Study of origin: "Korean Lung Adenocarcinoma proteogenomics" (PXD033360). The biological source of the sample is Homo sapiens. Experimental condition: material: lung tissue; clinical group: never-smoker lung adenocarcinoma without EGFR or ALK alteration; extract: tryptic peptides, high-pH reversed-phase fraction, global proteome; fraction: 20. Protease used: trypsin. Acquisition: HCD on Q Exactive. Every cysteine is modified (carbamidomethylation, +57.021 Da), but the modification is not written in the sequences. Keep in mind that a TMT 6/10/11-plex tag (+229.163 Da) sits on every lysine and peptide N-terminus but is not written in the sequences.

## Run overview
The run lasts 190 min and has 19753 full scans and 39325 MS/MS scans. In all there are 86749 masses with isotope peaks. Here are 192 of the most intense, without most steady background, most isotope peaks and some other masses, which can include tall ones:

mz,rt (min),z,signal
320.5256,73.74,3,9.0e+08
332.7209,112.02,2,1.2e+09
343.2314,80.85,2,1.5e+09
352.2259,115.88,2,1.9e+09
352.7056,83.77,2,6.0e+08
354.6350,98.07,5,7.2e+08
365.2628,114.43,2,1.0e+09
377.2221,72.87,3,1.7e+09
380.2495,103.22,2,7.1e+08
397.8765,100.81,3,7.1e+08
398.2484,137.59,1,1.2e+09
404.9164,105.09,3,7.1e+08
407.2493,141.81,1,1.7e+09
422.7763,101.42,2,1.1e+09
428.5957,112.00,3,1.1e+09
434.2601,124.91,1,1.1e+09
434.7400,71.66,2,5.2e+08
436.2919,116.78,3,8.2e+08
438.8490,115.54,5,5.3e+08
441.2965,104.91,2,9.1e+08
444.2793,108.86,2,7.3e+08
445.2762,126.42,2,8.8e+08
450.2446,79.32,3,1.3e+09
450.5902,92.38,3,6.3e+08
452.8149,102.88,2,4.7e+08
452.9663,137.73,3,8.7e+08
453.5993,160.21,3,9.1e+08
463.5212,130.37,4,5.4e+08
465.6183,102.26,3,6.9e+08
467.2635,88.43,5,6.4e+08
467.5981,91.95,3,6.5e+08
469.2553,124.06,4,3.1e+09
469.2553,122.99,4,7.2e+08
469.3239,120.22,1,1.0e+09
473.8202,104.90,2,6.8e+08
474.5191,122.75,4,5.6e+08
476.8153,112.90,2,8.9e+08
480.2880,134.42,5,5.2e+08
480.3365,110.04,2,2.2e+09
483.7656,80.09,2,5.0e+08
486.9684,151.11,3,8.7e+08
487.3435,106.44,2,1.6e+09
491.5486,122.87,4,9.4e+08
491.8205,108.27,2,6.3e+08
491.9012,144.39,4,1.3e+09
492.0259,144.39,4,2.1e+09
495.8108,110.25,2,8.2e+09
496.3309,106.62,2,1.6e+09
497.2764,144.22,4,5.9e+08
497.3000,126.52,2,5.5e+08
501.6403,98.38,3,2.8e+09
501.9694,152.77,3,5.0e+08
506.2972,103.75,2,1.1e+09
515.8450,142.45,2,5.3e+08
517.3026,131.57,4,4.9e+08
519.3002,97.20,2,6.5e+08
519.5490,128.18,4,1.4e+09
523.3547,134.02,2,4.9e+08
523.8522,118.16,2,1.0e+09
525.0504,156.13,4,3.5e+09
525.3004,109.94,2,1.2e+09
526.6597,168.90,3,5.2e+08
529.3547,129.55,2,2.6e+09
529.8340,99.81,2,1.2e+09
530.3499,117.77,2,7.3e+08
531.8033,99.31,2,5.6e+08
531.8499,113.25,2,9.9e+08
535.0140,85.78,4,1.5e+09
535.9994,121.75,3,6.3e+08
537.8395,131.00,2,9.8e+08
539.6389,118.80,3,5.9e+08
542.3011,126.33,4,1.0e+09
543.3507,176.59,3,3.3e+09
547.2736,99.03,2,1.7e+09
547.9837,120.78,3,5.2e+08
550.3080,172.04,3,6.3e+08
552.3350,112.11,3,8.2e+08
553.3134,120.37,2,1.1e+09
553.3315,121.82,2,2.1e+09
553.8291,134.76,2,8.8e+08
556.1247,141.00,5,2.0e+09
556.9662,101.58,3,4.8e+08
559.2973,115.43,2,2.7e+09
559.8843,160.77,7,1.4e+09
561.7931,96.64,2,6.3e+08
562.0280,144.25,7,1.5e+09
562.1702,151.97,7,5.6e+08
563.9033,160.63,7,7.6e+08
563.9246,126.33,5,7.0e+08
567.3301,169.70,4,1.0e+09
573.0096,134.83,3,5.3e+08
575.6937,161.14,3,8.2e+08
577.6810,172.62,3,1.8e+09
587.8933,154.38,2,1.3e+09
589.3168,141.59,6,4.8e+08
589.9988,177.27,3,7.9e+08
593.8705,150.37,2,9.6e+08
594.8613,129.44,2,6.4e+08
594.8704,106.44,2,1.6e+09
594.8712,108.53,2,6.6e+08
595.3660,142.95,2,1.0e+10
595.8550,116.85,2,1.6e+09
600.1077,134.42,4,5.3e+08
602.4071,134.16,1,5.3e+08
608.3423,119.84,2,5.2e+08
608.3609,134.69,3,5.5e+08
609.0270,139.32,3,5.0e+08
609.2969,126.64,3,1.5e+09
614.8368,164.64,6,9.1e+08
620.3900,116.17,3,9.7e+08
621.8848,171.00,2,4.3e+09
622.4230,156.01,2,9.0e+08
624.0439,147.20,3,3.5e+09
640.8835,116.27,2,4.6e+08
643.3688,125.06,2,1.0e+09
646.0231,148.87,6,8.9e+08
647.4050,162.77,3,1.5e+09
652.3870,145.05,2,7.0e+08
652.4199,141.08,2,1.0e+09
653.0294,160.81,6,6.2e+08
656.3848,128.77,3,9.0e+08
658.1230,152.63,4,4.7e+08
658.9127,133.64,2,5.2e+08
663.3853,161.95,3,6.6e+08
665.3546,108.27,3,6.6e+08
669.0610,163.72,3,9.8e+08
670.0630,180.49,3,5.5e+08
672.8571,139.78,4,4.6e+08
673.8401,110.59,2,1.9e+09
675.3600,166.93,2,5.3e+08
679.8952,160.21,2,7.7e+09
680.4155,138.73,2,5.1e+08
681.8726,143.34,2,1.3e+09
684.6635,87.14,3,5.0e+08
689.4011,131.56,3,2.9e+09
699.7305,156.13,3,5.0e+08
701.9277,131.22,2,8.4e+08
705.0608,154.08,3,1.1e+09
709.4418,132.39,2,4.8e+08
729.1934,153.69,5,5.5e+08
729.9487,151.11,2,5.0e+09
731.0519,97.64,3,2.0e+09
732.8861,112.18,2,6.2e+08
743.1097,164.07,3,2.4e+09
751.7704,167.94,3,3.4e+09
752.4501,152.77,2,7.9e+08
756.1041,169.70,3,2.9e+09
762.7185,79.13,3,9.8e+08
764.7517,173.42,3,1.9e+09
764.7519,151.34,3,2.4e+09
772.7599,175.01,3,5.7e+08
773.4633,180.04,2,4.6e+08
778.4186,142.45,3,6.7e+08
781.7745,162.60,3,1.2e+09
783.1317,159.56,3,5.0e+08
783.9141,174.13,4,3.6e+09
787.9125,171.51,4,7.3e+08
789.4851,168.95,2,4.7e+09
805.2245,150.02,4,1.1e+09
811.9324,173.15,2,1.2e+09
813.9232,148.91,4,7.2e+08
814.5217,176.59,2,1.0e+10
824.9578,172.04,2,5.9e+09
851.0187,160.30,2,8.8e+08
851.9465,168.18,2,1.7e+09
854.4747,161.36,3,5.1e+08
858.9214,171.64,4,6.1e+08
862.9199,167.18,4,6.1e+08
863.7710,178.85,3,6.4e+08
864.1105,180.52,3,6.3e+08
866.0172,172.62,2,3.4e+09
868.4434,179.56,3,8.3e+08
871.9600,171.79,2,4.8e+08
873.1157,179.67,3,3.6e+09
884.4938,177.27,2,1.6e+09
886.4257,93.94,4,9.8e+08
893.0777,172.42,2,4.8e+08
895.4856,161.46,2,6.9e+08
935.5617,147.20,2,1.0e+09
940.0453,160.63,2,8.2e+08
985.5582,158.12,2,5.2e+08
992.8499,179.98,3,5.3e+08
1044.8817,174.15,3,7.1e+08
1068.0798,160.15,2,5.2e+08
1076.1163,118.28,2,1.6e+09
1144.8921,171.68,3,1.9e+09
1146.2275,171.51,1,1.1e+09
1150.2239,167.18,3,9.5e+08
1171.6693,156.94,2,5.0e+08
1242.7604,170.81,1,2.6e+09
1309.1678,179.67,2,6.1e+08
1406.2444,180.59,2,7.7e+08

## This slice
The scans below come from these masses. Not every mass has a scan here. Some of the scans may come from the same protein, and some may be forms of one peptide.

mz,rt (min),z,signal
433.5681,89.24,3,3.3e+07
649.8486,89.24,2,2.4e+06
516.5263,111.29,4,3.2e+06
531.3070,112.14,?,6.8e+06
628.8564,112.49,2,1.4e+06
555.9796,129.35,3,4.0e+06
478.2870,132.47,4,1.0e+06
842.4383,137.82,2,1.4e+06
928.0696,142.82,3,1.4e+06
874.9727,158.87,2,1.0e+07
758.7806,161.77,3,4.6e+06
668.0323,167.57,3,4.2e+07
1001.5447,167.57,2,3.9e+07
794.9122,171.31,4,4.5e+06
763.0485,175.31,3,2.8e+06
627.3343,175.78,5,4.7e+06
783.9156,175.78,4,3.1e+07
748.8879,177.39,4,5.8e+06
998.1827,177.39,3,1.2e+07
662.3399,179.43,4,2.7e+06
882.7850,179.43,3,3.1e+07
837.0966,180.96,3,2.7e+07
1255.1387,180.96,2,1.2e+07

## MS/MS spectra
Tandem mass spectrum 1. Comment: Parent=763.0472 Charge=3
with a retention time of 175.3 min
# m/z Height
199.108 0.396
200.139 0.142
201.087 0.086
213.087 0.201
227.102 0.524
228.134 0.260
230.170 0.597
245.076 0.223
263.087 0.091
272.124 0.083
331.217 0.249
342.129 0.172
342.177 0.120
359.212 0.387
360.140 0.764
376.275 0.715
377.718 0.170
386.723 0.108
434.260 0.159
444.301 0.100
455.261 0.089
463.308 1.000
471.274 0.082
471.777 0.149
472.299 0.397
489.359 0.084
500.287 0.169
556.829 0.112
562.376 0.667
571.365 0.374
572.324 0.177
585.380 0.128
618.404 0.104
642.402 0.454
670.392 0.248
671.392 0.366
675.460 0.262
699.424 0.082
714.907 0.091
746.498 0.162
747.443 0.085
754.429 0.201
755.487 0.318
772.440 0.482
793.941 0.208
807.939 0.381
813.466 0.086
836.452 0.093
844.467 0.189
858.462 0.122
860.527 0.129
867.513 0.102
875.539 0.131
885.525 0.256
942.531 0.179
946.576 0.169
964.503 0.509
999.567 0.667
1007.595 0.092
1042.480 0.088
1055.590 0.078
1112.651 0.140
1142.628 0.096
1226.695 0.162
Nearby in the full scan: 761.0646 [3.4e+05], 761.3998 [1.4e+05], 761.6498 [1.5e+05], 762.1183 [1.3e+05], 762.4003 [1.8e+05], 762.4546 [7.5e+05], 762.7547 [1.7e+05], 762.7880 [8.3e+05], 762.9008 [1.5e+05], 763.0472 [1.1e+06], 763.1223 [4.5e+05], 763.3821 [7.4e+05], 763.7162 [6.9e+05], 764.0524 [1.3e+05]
Candidates, best first: {"ELVALMSAIRDGETPDPED": "99%"}
Fragment annotation: 360.140 = y3; 230.170 = cleaved tag; 964.503 = b16^2; 642.402 = b4; 472.299 = b2; 359.212 = b1; 807.939 = b13^2; 571.365 = b3; 755.487 = b5; 331.217 = a1; 245.076 = y2-H2O; 342.129 = y3-H2O; 858.462 = b14^2; 444.301 = a2; 263.087 = y2; 714.907 = b11^2

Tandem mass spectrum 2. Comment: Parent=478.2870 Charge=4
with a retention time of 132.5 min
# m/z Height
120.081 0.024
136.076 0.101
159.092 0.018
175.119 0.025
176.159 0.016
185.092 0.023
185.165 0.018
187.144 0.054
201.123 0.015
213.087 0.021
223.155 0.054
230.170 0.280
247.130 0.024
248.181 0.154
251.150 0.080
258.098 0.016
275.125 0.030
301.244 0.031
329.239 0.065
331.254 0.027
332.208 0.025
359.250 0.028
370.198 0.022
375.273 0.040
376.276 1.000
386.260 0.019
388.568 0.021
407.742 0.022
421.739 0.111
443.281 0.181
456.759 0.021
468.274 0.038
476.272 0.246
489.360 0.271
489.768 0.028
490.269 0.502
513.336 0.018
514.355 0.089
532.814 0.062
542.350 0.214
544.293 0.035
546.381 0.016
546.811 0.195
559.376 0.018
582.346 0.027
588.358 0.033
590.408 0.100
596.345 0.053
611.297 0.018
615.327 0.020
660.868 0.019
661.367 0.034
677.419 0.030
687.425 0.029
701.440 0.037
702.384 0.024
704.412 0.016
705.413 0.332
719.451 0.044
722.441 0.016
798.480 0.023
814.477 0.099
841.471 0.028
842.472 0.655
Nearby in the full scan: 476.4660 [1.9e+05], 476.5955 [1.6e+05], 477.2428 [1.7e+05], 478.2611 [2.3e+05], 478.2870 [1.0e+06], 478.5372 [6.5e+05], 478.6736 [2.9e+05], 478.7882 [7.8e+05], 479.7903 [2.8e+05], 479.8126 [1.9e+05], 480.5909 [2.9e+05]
Candidates, best first: {"VNVYHHLVETLK": "99%"}
Fragment annotation: 376.276 = y1; 842.472 = b5; 490.269 = b6^2; 705.413 = b4; 230.170 = cleaved tag; 489.360 = y2; 542.350 = b3; 546.811 = b7^2; 443.281 = b2; 421.739 = b5^2; 136.076 = imm Y; 590.408 = y3; 814.477 = a5; 514.355 = a3; 251.150 = internal HL; 329.239 = b1; 223.155 = internal HL-CO; 596.345 = b8^2; 719.451 = y4; 701.440 = y4-H2O; 301.244 = a1; 275.125 = internal HH; 677.419 = a4; 359.250 = y1-NH3; 247.130 = internal HH-CO; 702.384 = b10-H2O^2; 660.868 = b9^2

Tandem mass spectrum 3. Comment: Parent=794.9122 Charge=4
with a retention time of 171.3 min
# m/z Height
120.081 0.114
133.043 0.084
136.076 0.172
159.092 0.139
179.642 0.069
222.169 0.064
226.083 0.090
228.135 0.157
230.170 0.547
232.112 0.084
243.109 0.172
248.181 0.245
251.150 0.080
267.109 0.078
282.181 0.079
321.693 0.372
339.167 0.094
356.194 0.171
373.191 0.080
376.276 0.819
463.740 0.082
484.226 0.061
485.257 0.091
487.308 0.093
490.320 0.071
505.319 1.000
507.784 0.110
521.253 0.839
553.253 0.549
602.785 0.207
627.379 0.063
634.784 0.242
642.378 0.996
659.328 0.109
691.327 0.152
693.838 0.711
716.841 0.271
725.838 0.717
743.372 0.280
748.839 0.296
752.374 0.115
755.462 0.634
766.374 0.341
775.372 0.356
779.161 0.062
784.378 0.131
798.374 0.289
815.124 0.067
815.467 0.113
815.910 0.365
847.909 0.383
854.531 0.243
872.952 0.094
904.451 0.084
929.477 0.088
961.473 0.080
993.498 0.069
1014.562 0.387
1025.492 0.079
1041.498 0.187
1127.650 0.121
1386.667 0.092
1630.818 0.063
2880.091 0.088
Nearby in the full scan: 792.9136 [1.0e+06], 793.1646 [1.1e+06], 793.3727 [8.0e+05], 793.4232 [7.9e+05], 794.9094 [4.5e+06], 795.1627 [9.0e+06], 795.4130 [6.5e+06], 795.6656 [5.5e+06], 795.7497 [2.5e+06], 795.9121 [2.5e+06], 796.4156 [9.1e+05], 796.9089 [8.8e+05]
Candidates, best first: {"RM(+15.99)PCAEDYLS(+27.99)VVLNQLCVLHEK": "75%", "RMP(+15.99)CAEDYLS(+27.99)VVLNQLCVLHEK": "15%"}
The peaks do not settle the modification site.
Fragment annotation (first sequence): 505.319 = y2; 642.378 = y3; 376.276 = y1; 755.462 = y4; 553.253 = b7^2; 230.170 = cleaved tag; 1014.562 = y6; 847.909 = b12^2; 321.693 = y3^2; 748.839 = b10^2; 798.374 = b11^2; 854.531 = y5; 634.784 = b8^2; 1041.498 = b7-CH4SO; 243.109 = internal NQ; 136.076 = imm Y; 356.194 = internal LNQ; 228.135 = internal LN; 691.327 = b9^2; 1127.650 = y7; 507.784 = y6^2; 487.308 = y2-H2O; 904.451 = b13^2; 133.043 = imm C(cam); 961.473 = b14^2; 373.191 = internal LCV; 251.150 = internal LH; 1025.492 = b15^2; 267.109 = internal HE; 1630.818 = b12-CH4SO

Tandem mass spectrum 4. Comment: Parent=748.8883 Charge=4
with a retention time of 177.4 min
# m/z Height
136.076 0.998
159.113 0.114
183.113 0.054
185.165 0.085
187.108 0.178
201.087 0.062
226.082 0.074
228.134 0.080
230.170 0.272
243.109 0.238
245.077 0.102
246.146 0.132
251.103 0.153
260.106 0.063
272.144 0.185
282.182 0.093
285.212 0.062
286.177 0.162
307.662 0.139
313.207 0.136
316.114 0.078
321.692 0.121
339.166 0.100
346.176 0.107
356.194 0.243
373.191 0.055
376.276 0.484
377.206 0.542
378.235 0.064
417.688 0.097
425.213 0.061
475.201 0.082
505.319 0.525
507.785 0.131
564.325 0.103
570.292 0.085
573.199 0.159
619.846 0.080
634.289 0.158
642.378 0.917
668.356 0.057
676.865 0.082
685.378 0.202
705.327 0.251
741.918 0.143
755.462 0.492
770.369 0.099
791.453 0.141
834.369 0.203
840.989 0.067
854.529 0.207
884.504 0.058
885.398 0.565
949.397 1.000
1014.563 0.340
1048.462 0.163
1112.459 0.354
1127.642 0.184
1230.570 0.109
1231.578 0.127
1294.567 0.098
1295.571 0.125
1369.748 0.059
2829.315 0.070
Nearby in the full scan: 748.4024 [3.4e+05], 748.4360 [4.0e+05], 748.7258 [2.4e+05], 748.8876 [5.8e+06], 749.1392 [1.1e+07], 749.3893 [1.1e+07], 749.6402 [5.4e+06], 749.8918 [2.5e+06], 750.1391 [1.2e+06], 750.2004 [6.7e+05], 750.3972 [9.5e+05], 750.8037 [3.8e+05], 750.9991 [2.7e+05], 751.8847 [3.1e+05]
Candidates, best first: {"M(+15.99)PCAEDYLSVVLNQLCVLHEK": "99%"}
Fragment annotation: 949.397 = b6; 136.076 = imm Y; 642.378 = y3; 885.398 = b6-CH4SO; 377.206 = b1; 505.319 = y2; 755.462 = y4; 376.276 = y1; 1112.459 = b7; 1014.563 = y6; 230.170 = cleaved tag; 705.327 = b4; 356.194 = internal LNQ; 243.109 = internal NQ; 854.529 = y5; 834.369 = b5; 685.378 = y9^2; 1127.642 = y7; 187.108 = internal SV; 1048.462 = b7-CH4SO; 286.177 = internal SVV; 573.199 = internal PCAED; 634.289 = b3; 741.918 = y10^2; 791.453 = y11^2; 507.785 = y6^2; 1295.571 = b9-H2O isotope; 321.692 = y3^2; 159.113 = internal SV-CO; 564.325 = y7^2; 245.077 = internal ED; 770.369 = b5-CH4SO; 1294.567 = b9-H2O; 570.292 = b3-CH4SO; 676.865 = y9-NH3^2; 619.846 = y8-NH3^2; 228.134 = internal LN; 316.114 = internal AED; 840.989 = y12^2; 378.235 = y4^2; 260.106 = internal CV; 201.087 = internal AE; 1369.748 = y9; 884.504 = y13^2; 373.191 = internal LCV

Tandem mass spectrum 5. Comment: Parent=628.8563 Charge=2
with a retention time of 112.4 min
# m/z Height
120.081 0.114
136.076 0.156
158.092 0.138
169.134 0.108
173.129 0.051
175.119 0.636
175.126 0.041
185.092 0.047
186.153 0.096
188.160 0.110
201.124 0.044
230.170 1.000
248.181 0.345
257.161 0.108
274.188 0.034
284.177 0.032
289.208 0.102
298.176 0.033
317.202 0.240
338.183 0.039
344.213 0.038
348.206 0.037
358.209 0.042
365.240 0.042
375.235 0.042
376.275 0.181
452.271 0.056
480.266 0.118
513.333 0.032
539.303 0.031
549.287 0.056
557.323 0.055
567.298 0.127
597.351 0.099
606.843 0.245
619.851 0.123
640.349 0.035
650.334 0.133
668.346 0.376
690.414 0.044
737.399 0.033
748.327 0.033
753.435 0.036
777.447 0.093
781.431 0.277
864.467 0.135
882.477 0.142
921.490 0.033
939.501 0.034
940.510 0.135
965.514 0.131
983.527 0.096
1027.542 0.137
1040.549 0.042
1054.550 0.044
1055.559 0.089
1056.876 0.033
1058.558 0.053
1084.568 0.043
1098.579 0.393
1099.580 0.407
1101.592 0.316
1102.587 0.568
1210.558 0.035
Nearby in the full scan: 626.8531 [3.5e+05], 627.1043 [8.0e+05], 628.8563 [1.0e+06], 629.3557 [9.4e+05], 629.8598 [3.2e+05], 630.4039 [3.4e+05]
Candidates, best first: {"SYSTLTTVR": "99%"}
Fragment annotation: 230.170 = cleaved tag; 175.119 = y1; 668.346 = b4; 781.431 = b5; 317.202 = b1; 136.076 = imm Y; 882.477 = b6; 158.092 = y1-NH3; 864.467 = b6-H2O; 940.510 = y8; 650.334 = b4-H2O; 965.514 = b7-H2O; 567.298 = b3; 619.851 = precursor-H2O^2; 480.266 = b2; 257.161 = y2-NH3; 289.208 = a1; 983.527 = b7; 777.447 = y7; 549.287 = b3-H2O; 452.271 = a2; 173.129 = internal TV-CO; 201.124 = internal TV; 690.414 = y6; 375.235 = y3; 358.209 = y3-NH3; 753.435 = a5; 640.349 = a4; 274.188 = y2; 539.303 = a3

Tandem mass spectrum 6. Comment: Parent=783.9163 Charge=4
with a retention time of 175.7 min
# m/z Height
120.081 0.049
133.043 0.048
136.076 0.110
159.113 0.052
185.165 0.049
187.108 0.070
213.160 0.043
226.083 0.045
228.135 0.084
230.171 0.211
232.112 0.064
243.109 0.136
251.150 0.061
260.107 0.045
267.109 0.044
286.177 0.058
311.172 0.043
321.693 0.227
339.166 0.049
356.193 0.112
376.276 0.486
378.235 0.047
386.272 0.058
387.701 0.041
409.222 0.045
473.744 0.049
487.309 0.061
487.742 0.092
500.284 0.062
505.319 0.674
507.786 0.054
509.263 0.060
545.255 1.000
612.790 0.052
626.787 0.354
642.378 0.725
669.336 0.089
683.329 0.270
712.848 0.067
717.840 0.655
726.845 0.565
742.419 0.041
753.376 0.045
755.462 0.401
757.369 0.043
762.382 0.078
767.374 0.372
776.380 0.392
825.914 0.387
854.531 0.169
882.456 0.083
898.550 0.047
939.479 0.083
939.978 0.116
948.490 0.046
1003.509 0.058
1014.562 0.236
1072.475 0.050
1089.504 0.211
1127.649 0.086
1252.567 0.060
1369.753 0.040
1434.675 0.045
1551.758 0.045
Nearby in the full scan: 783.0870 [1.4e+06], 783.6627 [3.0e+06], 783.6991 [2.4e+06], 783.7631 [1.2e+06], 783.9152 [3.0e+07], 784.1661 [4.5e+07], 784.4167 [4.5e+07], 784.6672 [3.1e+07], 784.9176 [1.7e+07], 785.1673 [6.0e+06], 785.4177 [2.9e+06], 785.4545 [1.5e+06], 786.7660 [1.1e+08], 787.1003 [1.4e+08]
Compared with scan 4, the neutral mass is about 140.11 Da heavier. Recurring here: scan 4's y3^2, y4, y4^2, y5, y6, y6^2, y7 and y9. Moved by the same mass: scan 4's b6 to 1089.504 (b7 here), b7 to 1252.567 (b8 here).
Candidates, best first: {"RMPCAEDYLSVVLNQLCVLHEK": "99%"}
Fragment annotation: 545.255 = b7^2; 642.378 = y3; 505.319 = y2; 717.840 = b10-H2O^2; 726.845 = b10^2; 376.276 = y1; 755.462 = y4; 776.380 = b11^2; 825.914 = b12^2; 767.374 = b11-H2O^2; 626.787 = b8^2; 683.329 = b9^2; 1014.562 = y6; 321.693 = y3^2; 230.171 = cleaved tag; 1089.504 = b7; 854.531 = y5; 243.109 = internal NQ; 939.978 = b14^2 isotope; 356.193 = internal LNQ; 136.076 = imm Y; 487.742 = b6^2; 1127.649 = y7; 228.135 = internal LN; 939.479 = b14^2; 882.456 = b13^2; 187.108 = internal SV; 232.112 = internal CV-CO; 500.284 = b2-NH3; 487.309 = y2-H2O; 251.150 = internal LH; 1252.567 = b8; 286.177 = internal SVV; 1003.509 = b15^2; 386.272 = b1; 507.786 = y6^2; 159.113 = internal SV-CO; 1072.475 = b7-NH3; 185.165 = internal VL-CO; 133.043 = imm C(cam); 378.235 = y4^2; 1551.758 = b11; 260.107 = internal CV; 1434.675 = b10-H2O; 267.109 = internal HE; 757.369 = b4-NH3; 213.160 = internal VL; 387.701 = b4^2; 1369.753 = y9

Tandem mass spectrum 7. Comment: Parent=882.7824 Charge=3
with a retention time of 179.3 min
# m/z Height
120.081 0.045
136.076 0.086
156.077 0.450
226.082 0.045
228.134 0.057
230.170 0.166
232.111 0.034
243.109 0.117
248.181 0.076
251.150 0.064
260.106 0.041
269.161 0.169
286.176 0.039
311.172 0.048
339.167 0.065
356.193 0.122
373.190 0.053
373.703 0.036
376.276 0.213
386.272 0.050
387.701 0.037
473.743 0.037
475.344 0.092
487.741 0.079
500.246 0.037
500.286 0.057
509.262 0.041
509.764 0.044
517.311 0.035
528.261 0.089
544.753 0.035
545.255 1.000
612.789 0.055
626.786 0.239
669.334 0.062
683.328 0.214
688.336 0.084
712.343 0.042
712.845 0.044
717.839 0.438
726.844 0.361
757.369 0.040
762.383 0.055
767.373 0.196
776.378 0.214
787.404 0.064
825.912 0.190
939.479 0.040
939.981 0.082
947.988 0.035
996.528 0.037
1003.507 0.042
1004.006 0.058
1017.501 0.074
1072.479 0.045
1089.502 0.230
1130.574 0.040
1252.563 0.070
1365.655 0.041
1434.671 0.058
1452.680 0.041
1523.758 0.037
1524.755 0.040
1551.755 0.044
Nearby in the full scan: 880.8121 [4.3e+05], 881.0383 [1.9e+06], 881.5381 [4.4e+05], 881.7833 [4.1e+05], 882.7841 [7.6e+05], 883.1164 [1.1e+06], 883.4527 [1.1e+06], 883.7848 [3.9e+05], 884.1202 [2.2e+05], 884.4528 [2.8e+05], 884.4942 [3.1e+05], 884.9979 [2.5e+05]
Relative to scan 6, the neutral mass is about 486.31 Da lighter. Recurring here: that scan's b8^2, b9^2, b10^2, b11, b11^2, b12^2, b14^2 and b15^2. Moved by the same mass: scan 6's y6 to 528.261 (y4 here).
Candidates, best first: {"RMPCAEDYLSVVLNQLCVLH": "99%"}
Fragment annotation: 545.255 = b7^2; 156.077 = y1; 717.839 = b10-H2O^2; 726.844 = b10^2; 626.786 = b8^2; 1089.502 = b7; 776.378 = b11^2; 683.328 = b9^2; 767.373 = b11-H2O^2; 825.912 = b12^2; 269.161 = y2; 230.170 = cleaved tag; 356.193 = internal LNQ; 243.109 = internal NQ; 528.261 = y4; 136.076 = imm Y; 939.981 = b14^2 isotope; 487.741 = b6^2; 1252.563 = b8; 251.150 = y2-H2O; 1004.006 = b15^2 isotope; 1434.671 = b10-H2O; 228.134 = internal LN; 500.286 = b2-NH3; 373.190 = internal LCV; 386.272 = b1; 1072.479 = b7-NH3; 1551.755 = b11; 1003.507 = b15^2; 1365.655 = b9; 1452.680 = b10; 260.106 = internal CV; 939.479 = b14^2; 757.369 = b4-NH3; 1524.755 = a11 isotope; 286.176 = internal SVV; 996.528 = y8; 387.701 = b4^2; 1523.758 = a11; 517.311 = b2; 232.111 = internal CV-CO

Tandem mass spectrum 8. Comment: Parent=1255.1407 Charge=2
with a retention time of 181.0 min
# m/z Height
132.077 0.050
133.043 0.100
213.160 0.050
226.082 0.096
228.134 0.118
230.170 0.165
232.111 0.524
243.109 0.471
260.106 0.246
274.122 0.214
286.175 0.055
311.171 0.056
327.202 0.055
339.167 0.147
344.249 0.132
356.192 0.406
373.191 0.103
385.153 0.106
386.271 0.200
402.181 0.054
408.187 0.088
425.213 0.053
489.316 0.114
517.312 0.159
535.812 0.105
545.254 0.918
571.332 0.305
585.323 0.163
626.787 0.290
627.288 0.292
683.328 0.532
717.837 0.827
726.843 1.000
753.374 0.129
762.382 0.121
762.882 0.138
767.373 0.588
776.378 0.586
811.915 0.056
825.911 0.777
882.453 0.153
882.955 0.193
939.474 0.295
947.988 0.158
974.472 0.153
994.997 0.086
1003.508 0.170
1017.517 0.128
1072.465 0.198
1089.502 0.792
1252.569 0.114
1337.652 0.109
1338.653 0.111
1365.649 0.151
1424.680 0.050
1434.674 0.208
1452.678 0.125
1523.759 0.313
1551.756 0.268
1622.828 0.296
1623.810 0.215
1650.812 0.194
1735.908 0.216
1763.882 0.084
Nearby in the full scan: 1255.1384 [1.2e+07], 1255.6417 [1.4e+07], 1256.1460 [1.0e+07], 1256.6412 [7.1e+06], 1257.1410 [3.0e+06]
Relative to scan 7, this peptide measures about 137.06 Da lighter. The peaks in common include scan 7's b9^2, b10, b10^2, b11, b11^2, b12^2, b14^2 and b15^2.
Candidates, best first: {"RMPCAEDYLSVVLNQLCVL": "99%"}
Fragment annotation: 726.843 = b10^2; 717.837 = b10-H2O^2; 1089.502 = b7; 825.911 = b12^2; 767.373 = b11-H2O^2; 776.378 = b11^2; 683.328 = b9^2; 232.111 = internal CV-CO; 243.109 = internal NQ; 356.192 = internal LNQ; 1523.759 = a11; 1622.828 = a12; 939.474 = b14^2; 1551.756 = b11; 260.106 = internal CV; 274.122 = internal LC; 1434.674 = b10-H2O; 386.271 = b1; 1072.465 = b7-NH3; 1650.812 = b12; 882.955 = b13^2 isotope; 1003.508 = b15^2; 230.170 = cleaved tag; 517.312 = b2; 882.453 = b13^2; 974.472 = b6; 1365.649 = b9; 1452.678 = b10; 228.134 = internal LN; 1252.569 = b8; 489.316 = a2; 1338.653 = a9 isotope; 1337.652 = a9; 373.191 = y3-H2O; 133.043 = imm C(cam); 994.997 = b15-NH3^2; 327.202 = internal VLN; 286.175 = internal SVV; 402.181 = internal QLC; 1424.680 = a10; 213.160 = y2-H2O

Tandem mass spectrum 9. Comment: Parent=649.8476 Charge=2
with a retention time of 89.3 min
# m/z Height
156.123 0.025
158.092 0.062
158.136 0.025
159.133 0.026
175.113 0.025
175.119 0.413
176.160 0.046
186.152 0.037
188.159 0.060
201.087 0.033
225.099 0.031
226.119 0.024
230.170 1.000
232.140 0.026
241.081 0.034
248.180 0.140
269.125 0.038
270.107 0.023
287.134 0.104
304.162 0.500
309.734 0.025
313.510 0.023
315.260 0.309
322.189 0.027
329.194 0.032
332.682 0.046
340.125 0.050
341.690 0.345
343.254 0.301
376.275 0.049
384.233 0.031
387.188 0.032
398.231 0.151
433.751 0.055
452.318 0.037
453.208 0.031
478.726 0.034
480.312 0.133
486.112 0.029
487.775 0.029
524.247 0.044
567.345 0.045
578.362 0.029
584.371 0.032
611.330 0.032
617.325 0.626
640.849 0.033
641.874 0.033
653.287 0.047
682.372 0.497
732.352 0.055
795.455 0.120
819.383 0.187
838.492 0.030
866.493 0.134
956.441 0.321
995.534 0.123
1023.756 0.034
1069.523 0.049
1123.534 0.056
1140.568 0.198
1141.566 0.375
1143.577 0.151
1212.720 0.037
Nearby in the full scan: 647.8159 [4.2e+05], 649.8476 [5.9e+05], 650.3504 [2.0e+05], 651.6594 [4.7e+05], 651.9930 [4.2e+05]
Candidates, best first: {"IHSDLAEER": "99%"}
Fragment annotation: 230.170 = cleaved tag; 617.325 = y5; 304.162 = y2; 682.372 = b4; 175.119 = y1; 341.690 = b4^2; 956.441 = y8; 315.260 = a1; 343.254 = b1; 819.383 = y7; 398.231 = b5^2; 866.493 = b6; 480.312 = b2; 995.534 = b7; 795.455 = b5; 287.134 = y2-NH3; 158.092 = y1-NH3; 433.751 = b6^2; 732.352 = y6; 340.125 = internal HSD; 332.682 = b4-H2O^2; 567.345 = b3; 452.318 = a2; 478.726 = y8^2; 201.087 = internal AE; 640.849 = precursor-H2O^2; 387.188 = internal SDLA; 453.208 = internal HSDL; 225.099 = internal HS; 838.492 = a6

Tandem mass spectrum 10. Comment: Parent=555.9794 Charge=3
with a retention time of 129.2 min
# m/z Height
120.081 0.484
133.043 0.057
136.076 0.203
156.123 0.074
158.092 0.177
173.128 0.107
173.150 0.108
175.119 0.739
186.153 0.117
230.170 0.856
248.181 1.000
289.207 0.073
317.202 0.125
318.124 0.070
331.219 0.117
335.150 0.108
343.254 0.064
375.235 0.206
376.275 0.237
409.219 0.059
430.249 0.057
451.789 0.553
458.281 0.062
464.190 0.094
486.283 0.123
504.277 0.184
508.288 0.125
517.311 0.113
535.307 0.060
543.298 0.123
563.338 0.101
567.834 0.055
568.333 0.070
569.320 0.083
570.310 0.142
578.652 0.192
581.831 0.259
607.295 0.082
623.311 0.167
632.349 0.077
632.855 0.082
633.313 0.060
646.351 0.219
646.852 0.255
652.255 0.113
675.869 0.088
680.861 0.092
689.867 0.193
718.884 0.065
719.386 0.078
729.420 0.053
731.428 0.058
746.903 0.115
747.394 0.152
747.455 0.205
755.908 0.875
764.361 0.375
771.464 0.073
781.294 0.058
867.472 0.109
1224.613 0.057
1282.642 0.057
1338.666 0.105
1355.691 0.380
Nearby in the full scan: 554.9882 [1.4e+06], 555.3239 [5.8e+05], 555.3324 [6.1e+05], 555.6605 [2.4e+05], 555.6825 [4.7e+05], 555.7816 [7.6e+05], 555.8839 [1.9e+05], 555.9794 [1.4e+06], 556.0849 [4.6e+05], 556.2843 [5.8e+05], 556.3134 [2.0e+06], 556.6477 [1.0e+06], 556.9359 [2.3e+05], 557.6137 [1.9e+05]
Candidates, best first: {"SLKDMEESIR": "99%"}
Fragment annotation: 230.170 = cleaved tag; 175.119 = y1; 451.789 = b4^2; 764.361 = y6; 581.831 = b6^2; 646.852 = b7^2 isotope; 646.351 = b7^2; 375.235 = y3; 689.867 = b8^2; 504.277 = y4; 158.092 = y1-NH3; 317.202 = b1; 517.311 = b5^2; 680.861 = b8-H2O^2; 289.207 = a1

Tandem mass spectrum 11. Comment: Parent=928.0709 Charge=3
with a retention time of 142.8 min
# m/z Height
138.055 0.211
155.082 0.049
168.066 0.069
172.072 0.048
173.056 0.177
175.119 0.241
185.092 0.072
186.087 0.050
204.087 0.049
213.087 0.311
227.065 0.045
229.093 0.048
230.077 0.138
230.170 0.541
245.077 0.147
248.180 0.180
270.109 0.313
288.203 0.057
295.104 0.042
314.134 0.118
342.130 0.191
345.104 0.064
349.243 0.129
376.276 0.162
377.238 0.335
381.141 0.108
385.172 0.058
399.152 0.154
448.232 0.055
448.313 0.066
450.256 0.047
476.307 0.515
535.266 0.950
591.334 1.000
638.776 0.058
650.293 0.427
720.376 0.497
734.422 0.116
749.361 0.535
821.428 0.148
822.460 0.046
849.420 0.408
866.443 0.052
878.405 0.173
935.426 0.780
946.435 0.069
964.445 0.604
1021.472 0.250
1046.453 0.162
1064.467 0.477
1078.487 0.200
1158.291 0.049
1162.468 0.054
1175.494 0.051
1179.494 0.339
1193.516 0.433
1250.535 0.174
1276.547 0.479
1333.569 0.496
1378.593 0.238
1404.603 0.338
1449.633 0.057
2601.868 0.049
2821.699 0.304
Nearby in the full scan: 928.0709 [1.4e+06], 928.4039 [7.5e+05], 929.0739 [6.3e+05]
Candidates, best first: {"FVDEEDGGDGQAGPDEGEVDSCLR": "99%"}
Fragment annotation: 591.334 = b3; 535.266 = y4; 935.426 = y8; 964.445 = b6; 230.170 = cleaved tag; 749.361 = y6; 476.307 = b2; 720.376 = b4; 1333.569 = y12; 1276.547 = y11; 1064.467 = y9; 1193.516 = b9; 650.293 = y5; 849.420 = b5; 1179.494 = y10; 1404.603 = y13; 377.238 = b1; 270.109 = internal GPD; 213.087 = internal PD; 1021.472 = b7; 175.119 = y1; 1378.593 = b11; 1078.487 = b8; 342.130 = internal PDE; 173.056 = internal DG; 1250.535 = b10; 878.405 = y7; 1046.453 = y9-H2O; 399.152 = internal GPDE; 821.428 = a5; 245.077 = internal DE; 230.077 = internal DGG; 349.243 = a1; 185.092 = internal PD-CO; 946.435 = b6-H2O; 448.313 = a2; 345.104 = internal DGGD; 638.776 = y11^2; 288.203 = y2; 1449.633 = b12; 448.232 = y3; 1162.468 = y10-NH3; 186.087 = internal GQ; 155.082 = internal GP; 227.065 = internal DE-H2O

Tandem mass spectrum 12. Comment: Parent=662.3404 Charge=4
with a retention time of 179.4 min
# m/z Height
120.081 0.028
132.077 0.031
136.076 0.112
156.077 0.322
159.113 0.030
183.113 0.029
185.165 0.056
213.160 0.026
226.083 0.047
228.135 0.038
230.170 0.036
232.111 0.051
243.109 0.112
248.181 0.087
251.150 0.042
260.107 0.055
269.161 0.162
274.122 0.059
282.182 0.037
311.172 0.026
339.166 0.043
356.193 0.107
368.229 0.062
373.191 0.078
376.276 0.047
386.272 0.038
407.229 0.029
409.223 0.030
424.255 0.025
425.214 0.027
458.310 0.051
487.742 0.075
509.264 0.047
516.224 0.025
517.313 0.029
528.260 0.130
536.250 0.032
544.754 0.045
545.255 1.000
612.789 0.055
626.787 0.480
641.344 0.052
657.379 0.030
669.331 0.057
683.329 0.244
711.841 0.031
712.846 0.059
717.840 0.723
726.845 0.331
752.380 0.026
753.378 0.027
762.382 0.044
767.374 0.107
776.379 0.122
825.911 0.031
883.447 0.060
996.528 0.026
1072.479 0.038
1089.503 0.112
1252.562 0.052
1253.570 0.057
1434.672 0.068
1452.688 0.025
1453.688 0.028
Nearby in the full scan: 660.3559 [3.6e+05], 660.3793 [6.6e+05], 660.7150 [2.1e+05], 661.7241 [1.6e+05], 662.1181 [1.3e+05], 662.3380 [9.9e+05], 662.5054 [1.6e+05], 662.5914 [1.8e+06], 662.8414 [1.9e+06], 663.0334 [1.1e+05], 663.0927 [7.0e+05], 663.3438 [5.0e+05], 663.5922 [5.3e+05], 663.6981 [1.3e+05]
The same neutral mass as scan 7, at another charge and at about the same time. The peaks in common include scan 7's b10, b10^2, b11^2, b12^2, y1, y2, y4 and y8.
Candidates, best first: {"RMPCAEDYLSVVLNQLCVLH": "99%"}
Fragment annotation: 545.255 = b7^2; 717.840 = b10-H2O^2; 626.787 = b8^2; 726.845 = b10^2; 156.077 = y1; 683.329 = b9^2; 269.161 = y2; 528.260 = y4; 776.379 = b11^2; 243.109 = internal NQ; 136.076 = imm Y; 1089.503 = b7; 356.193 = internal LNQ; 767.374 = b11-H2O^2; 373.191 = internal LCV; 487.742 = b6^2; 1434.672 = b10-H2O; 368.229 = y3; 883.447 = y7; 274.122 = internal LC; 1253.570 = b8 isotope; 185.165 = internal VL-CO; 260.107 = internal CV; 1252.562 = b8; 641.344 = y5; 232.111 = internal CV-CO; 251.150 = y2-H2O; 386.272 = b1; 1072.479 = b7-NH3; 228.135 = internal LN; 230.170 = cleaved tag; 536.250 = b7-H2O^2; 825.911 = b12^2; 517.313 = b2; 1453.688 = b10 isotope; 996.528 = y8; 213.160 = internal VL; 752.380 = y6-NH3; 1452.688 = b10; 516.224 = internal NQLC

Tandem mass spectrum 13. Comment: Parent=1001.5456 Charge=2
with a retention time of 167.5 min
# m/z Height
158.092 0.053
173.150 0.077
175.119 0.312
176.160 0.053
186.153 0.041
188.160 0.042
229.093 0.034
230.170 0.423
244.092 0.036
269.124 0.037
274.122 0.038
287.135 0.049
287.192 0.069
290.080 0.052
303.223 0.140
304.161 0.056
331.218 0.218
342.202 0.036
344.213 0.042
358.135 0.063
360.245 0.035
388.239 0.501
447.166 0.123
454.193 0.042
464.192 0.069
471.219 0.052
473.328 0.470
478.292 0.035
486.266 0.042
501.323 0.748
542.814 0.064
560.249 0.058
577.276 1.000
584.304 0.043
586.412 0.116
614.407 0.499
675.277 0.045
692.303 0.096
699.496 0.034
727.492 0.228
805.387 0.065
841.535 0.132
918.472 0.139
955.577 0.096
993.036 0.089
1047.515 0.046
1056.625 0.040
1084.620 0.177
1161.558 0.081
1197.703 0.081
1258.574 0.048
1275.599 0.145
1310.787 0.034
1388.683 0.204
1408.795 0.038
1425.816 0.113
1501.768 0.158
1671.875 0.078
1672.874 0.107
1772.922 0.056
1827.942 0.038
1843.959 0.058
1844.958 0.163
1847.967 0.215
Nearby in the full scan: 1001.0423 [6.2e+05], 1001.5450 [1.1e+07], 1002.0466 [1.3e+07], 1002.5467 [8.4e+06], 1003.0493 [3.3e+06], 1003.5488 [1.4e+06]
Candidates, best first: {"TGIILNNELLDLCER": "99%"}
Fragment annotation: 577.276 = y4; 501.323 = b3; 388.239 = b2; 614.407 = b4; 473.328 = a3; 230.170 = cleaved tag; 175.119 = y1; 727.492 = b5; 331.218 = b1; 1388.683 = y11; 1084.620 = b8; 1501.768 = y12; 1275.599 = y10; 303.223 = a1; 918.472 = y7; 841.535 = b6; 447.166 = y3-NH3; 586.412 = a4; 1425.816 = b11; 1672.874 = y14 isotope; 955.577 = b7; 692.303 = y5; 993.036 = precursor-NH3^2; 1197.703 = b9; 1161.558 = y9; 1671.875 = y14; 464.192 = y3; 805.387 = y6; 358.135 = internal NNE; 560.249 = y4-NH3; 304.161 = y2; 158.092 = y1-NH3; 471.219 = internal LNNE; 290.080 = internal CE; 287.135 = y2-NH3; 1258.574 = y10-NH3; 1047.515 = y8; 675.277 = y5-NH3; 1056.625 = a8; 1408.795 = b11-NH3; 274.122 = internal LC; 244.092 = internal NE; 342.202 = internal LLD; 360.245 = a2; 229.093 = internal NN; 1310.787 = b10; 699.496 = a5

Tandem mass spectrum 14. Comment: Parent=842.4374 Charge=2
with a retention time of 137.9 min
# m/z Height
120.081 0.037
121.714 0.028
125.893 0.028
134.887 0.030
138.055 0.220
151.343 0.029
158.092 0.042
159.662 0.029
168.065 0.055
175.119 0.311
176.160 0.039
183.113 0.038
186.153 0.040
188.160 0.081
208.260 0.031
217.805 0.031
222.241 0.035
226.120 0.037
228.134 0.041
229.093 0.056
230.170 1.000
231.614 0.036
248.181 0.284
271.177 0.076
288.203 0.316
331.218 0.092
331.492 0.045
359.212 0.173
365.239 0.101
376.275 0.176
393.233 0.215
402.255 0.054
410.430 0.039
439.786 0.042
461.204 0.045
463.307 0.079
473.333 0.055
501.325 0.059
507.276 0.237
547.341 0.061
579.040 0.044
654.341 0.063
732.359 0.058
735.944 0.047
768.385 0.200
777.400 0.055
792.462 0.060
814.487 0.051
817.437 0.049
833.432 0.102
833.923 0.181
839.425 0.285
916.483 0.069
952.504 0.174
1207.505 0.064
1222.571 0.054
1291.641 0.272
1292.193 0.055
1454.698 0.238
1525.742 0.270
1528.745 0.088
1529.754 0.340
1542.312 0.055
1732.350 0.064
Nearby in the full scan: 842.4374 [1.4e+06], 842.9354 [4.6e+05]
Candidates, best first: {"YNFNAINNSEIR": "99%"}
Fragment annotation: 230.170 = cleaved tag; 288.203 = y2; 175.119 = y1; 839.425 = b5; 1291.641 = y11; 507.276 = b2; 393.233 = b1; 768.385 = b4; 833.923 = precursor-NH3^2; 952.504 = b6; 833.432 = precursor-H2O^2; 365.239 = a1; 271.177 = y2-NH3; 916.483 = y8; 654.341 = b3; 732.359 = y6; 158.092 = y1-NH3; 120.081 = imm F

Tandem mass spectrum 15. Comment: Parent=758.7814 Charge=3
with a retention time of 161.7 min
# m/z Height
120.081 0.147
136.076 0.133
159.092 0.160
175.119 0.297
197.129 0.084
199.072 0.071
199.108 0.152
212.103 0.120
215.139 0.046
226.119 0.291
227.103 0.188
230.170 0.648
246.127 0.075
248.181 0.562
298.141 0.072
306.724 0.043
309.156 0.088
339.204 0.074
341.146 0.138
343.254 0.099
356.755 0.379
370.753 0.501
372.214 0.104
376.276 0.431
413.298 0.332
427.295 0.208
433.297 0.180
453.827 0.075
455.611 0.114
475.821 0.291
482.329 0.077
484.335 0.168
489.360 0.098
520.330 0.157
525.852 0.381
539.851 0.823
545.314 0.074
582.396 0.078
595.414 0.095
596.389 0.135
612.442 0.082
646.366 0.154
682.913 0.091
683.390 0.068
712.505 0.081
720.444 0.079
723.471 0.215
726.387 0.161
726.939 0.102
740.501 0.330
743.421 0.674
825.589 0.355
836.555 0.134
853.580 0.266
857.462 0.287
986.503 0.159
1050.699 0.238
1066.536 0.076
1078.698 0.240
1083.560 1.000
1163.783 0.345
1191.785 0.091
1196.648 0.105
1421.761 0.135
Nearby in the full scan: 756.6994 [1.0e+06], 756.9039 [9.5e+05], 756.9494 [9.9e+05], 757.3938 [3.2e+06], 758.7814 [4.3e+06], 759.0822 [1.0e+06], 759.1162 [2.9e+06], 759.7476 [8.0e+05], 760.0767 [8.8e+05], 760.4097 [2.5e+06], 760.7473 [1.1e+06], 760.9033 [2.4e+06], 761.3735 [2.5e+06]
Candidates, best first: {"RLIQIPQLPENPPNFLR": "99%"}
Fragment annotation: 1083.560 = y9; 539.851 = b7^2; 743.421 = y6; 230.170 = cleaved tag; 370.753 = b4^2; 825.589 = a5; 1163.783 = a8; 740.501 = b4; 175.119 = y1; 475.821 = b6^2; 226.119 = internal PQ; 857.462 = y7; 853.580 = b5; 1078.698 = b7; 1050.699 = a7; 723.471 = b4-NH3; 427.295 = b5^2; 227.103 = internal PE; 726.387 = y6-NH3; 986.503 = y8; 646.366 = y5; 199.108 = internal PE-CO; 120.081 = imm F; 341.146 = internal PEN; 1421.761 = y12; 596.389 = b8^2; 836.555 = b5-NH3; 212.103 = internal NP; 1196.648 = y10; 372.214 = y6^2; 595.414 = b3-NH3; 1191.785 = b8; 309.156 = internal NPP; 612.442 = b3; 712.505 = a4; 482.329 = b2-NH3; 1066.536 = y9-NH3; 339.204 = internal QIP; 306.724 = b3^2

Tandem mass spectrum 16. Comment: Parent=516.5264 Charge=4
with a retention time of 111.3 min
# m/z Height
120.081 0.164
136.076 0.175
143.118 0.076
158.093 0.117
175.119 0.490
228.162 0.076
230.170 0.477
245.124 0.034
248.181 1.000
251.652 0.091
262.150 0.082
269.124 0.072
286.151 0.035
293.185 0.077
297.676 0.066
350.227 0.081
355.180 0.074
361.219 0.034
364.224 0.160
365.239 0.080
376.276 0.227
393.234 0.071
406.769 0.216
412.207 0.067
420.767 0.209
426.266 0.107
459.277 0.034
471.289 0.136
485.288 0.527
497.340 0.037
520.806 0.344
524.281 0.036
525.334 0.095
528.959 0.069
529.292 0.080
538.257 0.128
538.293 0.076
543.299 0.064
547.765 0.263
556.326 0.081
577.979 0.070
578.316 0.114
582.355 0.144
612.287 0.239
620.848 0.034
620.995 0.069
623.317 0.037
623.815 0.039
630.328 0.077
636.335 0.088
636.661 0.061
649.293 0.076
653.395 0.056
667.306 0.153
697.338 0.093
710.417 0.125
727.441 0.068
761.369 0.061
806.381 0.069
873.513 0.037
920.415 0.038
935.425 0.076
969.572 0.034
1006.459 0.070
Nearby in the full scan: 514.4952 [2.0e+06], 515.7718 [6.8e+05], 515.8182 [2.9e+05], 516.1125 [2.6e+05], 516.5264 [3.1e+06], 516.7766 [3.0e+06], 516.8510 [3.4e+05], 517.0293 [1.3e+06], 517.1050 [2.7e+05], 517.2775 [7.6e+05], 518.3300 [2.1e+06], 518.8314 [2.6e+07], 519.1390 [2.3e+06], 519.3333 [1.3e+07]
Candidates, best first: {"RGVGAGLEAAERESFER": "99%"}
Fragment annotation: 485.288 = b8^2; 175.119 = y1; 230.170 = cleaved tag; 520.806 = b9^2; 547.765 = y9^2; 612.287 = y10^2; 420.767 = b7^2; 120.081 = imm F; 364.224 = b6^2; 667.306 = y5; 582.355 = b4-NH3; 538.257 = y4; 710.417 = b6-NH3; 158.093 = y1-NH3; 426.266 = b2-NH3; 525.334 = b3-NH3; 697.338 = y12^2; 556.326 = b10^2; 630.328 = b16^3; 649.293 = y5-H2O; 935.425 = y7-NH3; 538.293 = b14^3; 1006.459 = y8-NH3; 806.381 = y6-NH3; 727.441 = b6; 412.207 = y6^2; 761.369 = y14^2; 653.395 = b5-NH3; 286.151 = y2-H2O; 969.572 = b8; 620.848 = b11^2

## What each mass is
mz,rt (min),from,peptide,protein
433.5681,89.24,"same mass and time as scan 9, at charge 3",IHSDLAEER,DSG2
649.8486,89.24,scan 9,IHSDLAEER,DSG2
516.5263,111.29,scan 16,RGVGAGLEAAERESFER,HIP1
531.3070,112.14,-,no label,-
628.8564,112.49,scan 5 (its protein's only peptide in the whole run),SYSTLTTVR,NECTIN4 (rests on one peptide)
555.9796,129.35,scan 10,SLKDMEESIR,PRKCSH
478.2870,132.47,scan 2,VNVYHHLVETLK,GGT5
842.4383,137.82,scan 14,YNFNAINNSEIR,LTA4H
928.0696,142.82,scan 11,FVDEEDGGDGQAGPDEGEVDSCLR,ARPC5
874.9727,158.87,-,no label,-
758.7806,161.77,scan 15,RLIQIPQLPENPPNFLR,HIP1
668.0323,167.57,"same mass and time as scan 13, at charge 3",TGIILNNELLDLCER,GGT5
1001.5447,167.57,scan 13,TGIILNNELLDLCER,GGT5
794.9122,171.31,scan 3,RM(+15.99)PCAEDYLS(+27.99)VVLNQLCVLHEK (site uncertain),ALB
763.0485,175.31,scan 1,ELVALMSAIRDGETPDPED,LTA4H
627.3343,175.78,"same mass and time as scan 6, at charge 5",RMPCAEDYLSVVLNQLCVLHEK,ALB
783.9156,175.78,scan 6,RMPCAEDYLSVVLNQLCVLHEK,ALB
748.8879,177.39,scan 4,M(+15.99)PCAEDYLSVVLNQLCVLHEK,ALB
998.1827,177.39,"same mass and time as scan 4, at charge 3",M(+15.99)PCAEDYLSVVLNQLCVLHEK,ALB
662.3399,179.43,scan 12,RMPCAEDYLSVVLNQLCVLH,ALB
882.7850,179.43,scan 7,RMPCAEDYLSVVLNQLCVLH,ALB
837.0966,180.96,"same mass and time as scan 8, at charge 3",RMPCAEDYLSVVLNQLCVL,ALB
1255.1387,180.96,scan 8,RMPCAEDYLSVVLNQLCVL,ALB

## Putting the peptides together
- Scans 1 and 14: 2 peptides of Leukotriene A-4 hydrolase (LTA4H, P09960). These scans cover residues 166-184 and 525-536 of its 611 residues.
- Scans 2 and 13: 2 peptides of Glutathione hydrolase 5 proenzyme (GGT5, P36269). These scans cover residues 316-327 and 420-434 of its 586 residues.
- Scans 3, 4, 6, 7, 8 and 12: 4 peptides of Albumin (ALB, P02768). These scans cover residues 469-490 of its 609 residues.
- Scans 15 and 16: 2 peptides of Huntingtin-interacting protein 1 (HIP1, O00291). These scans cover residues 22-38 and 284-300 of its 1037 residues.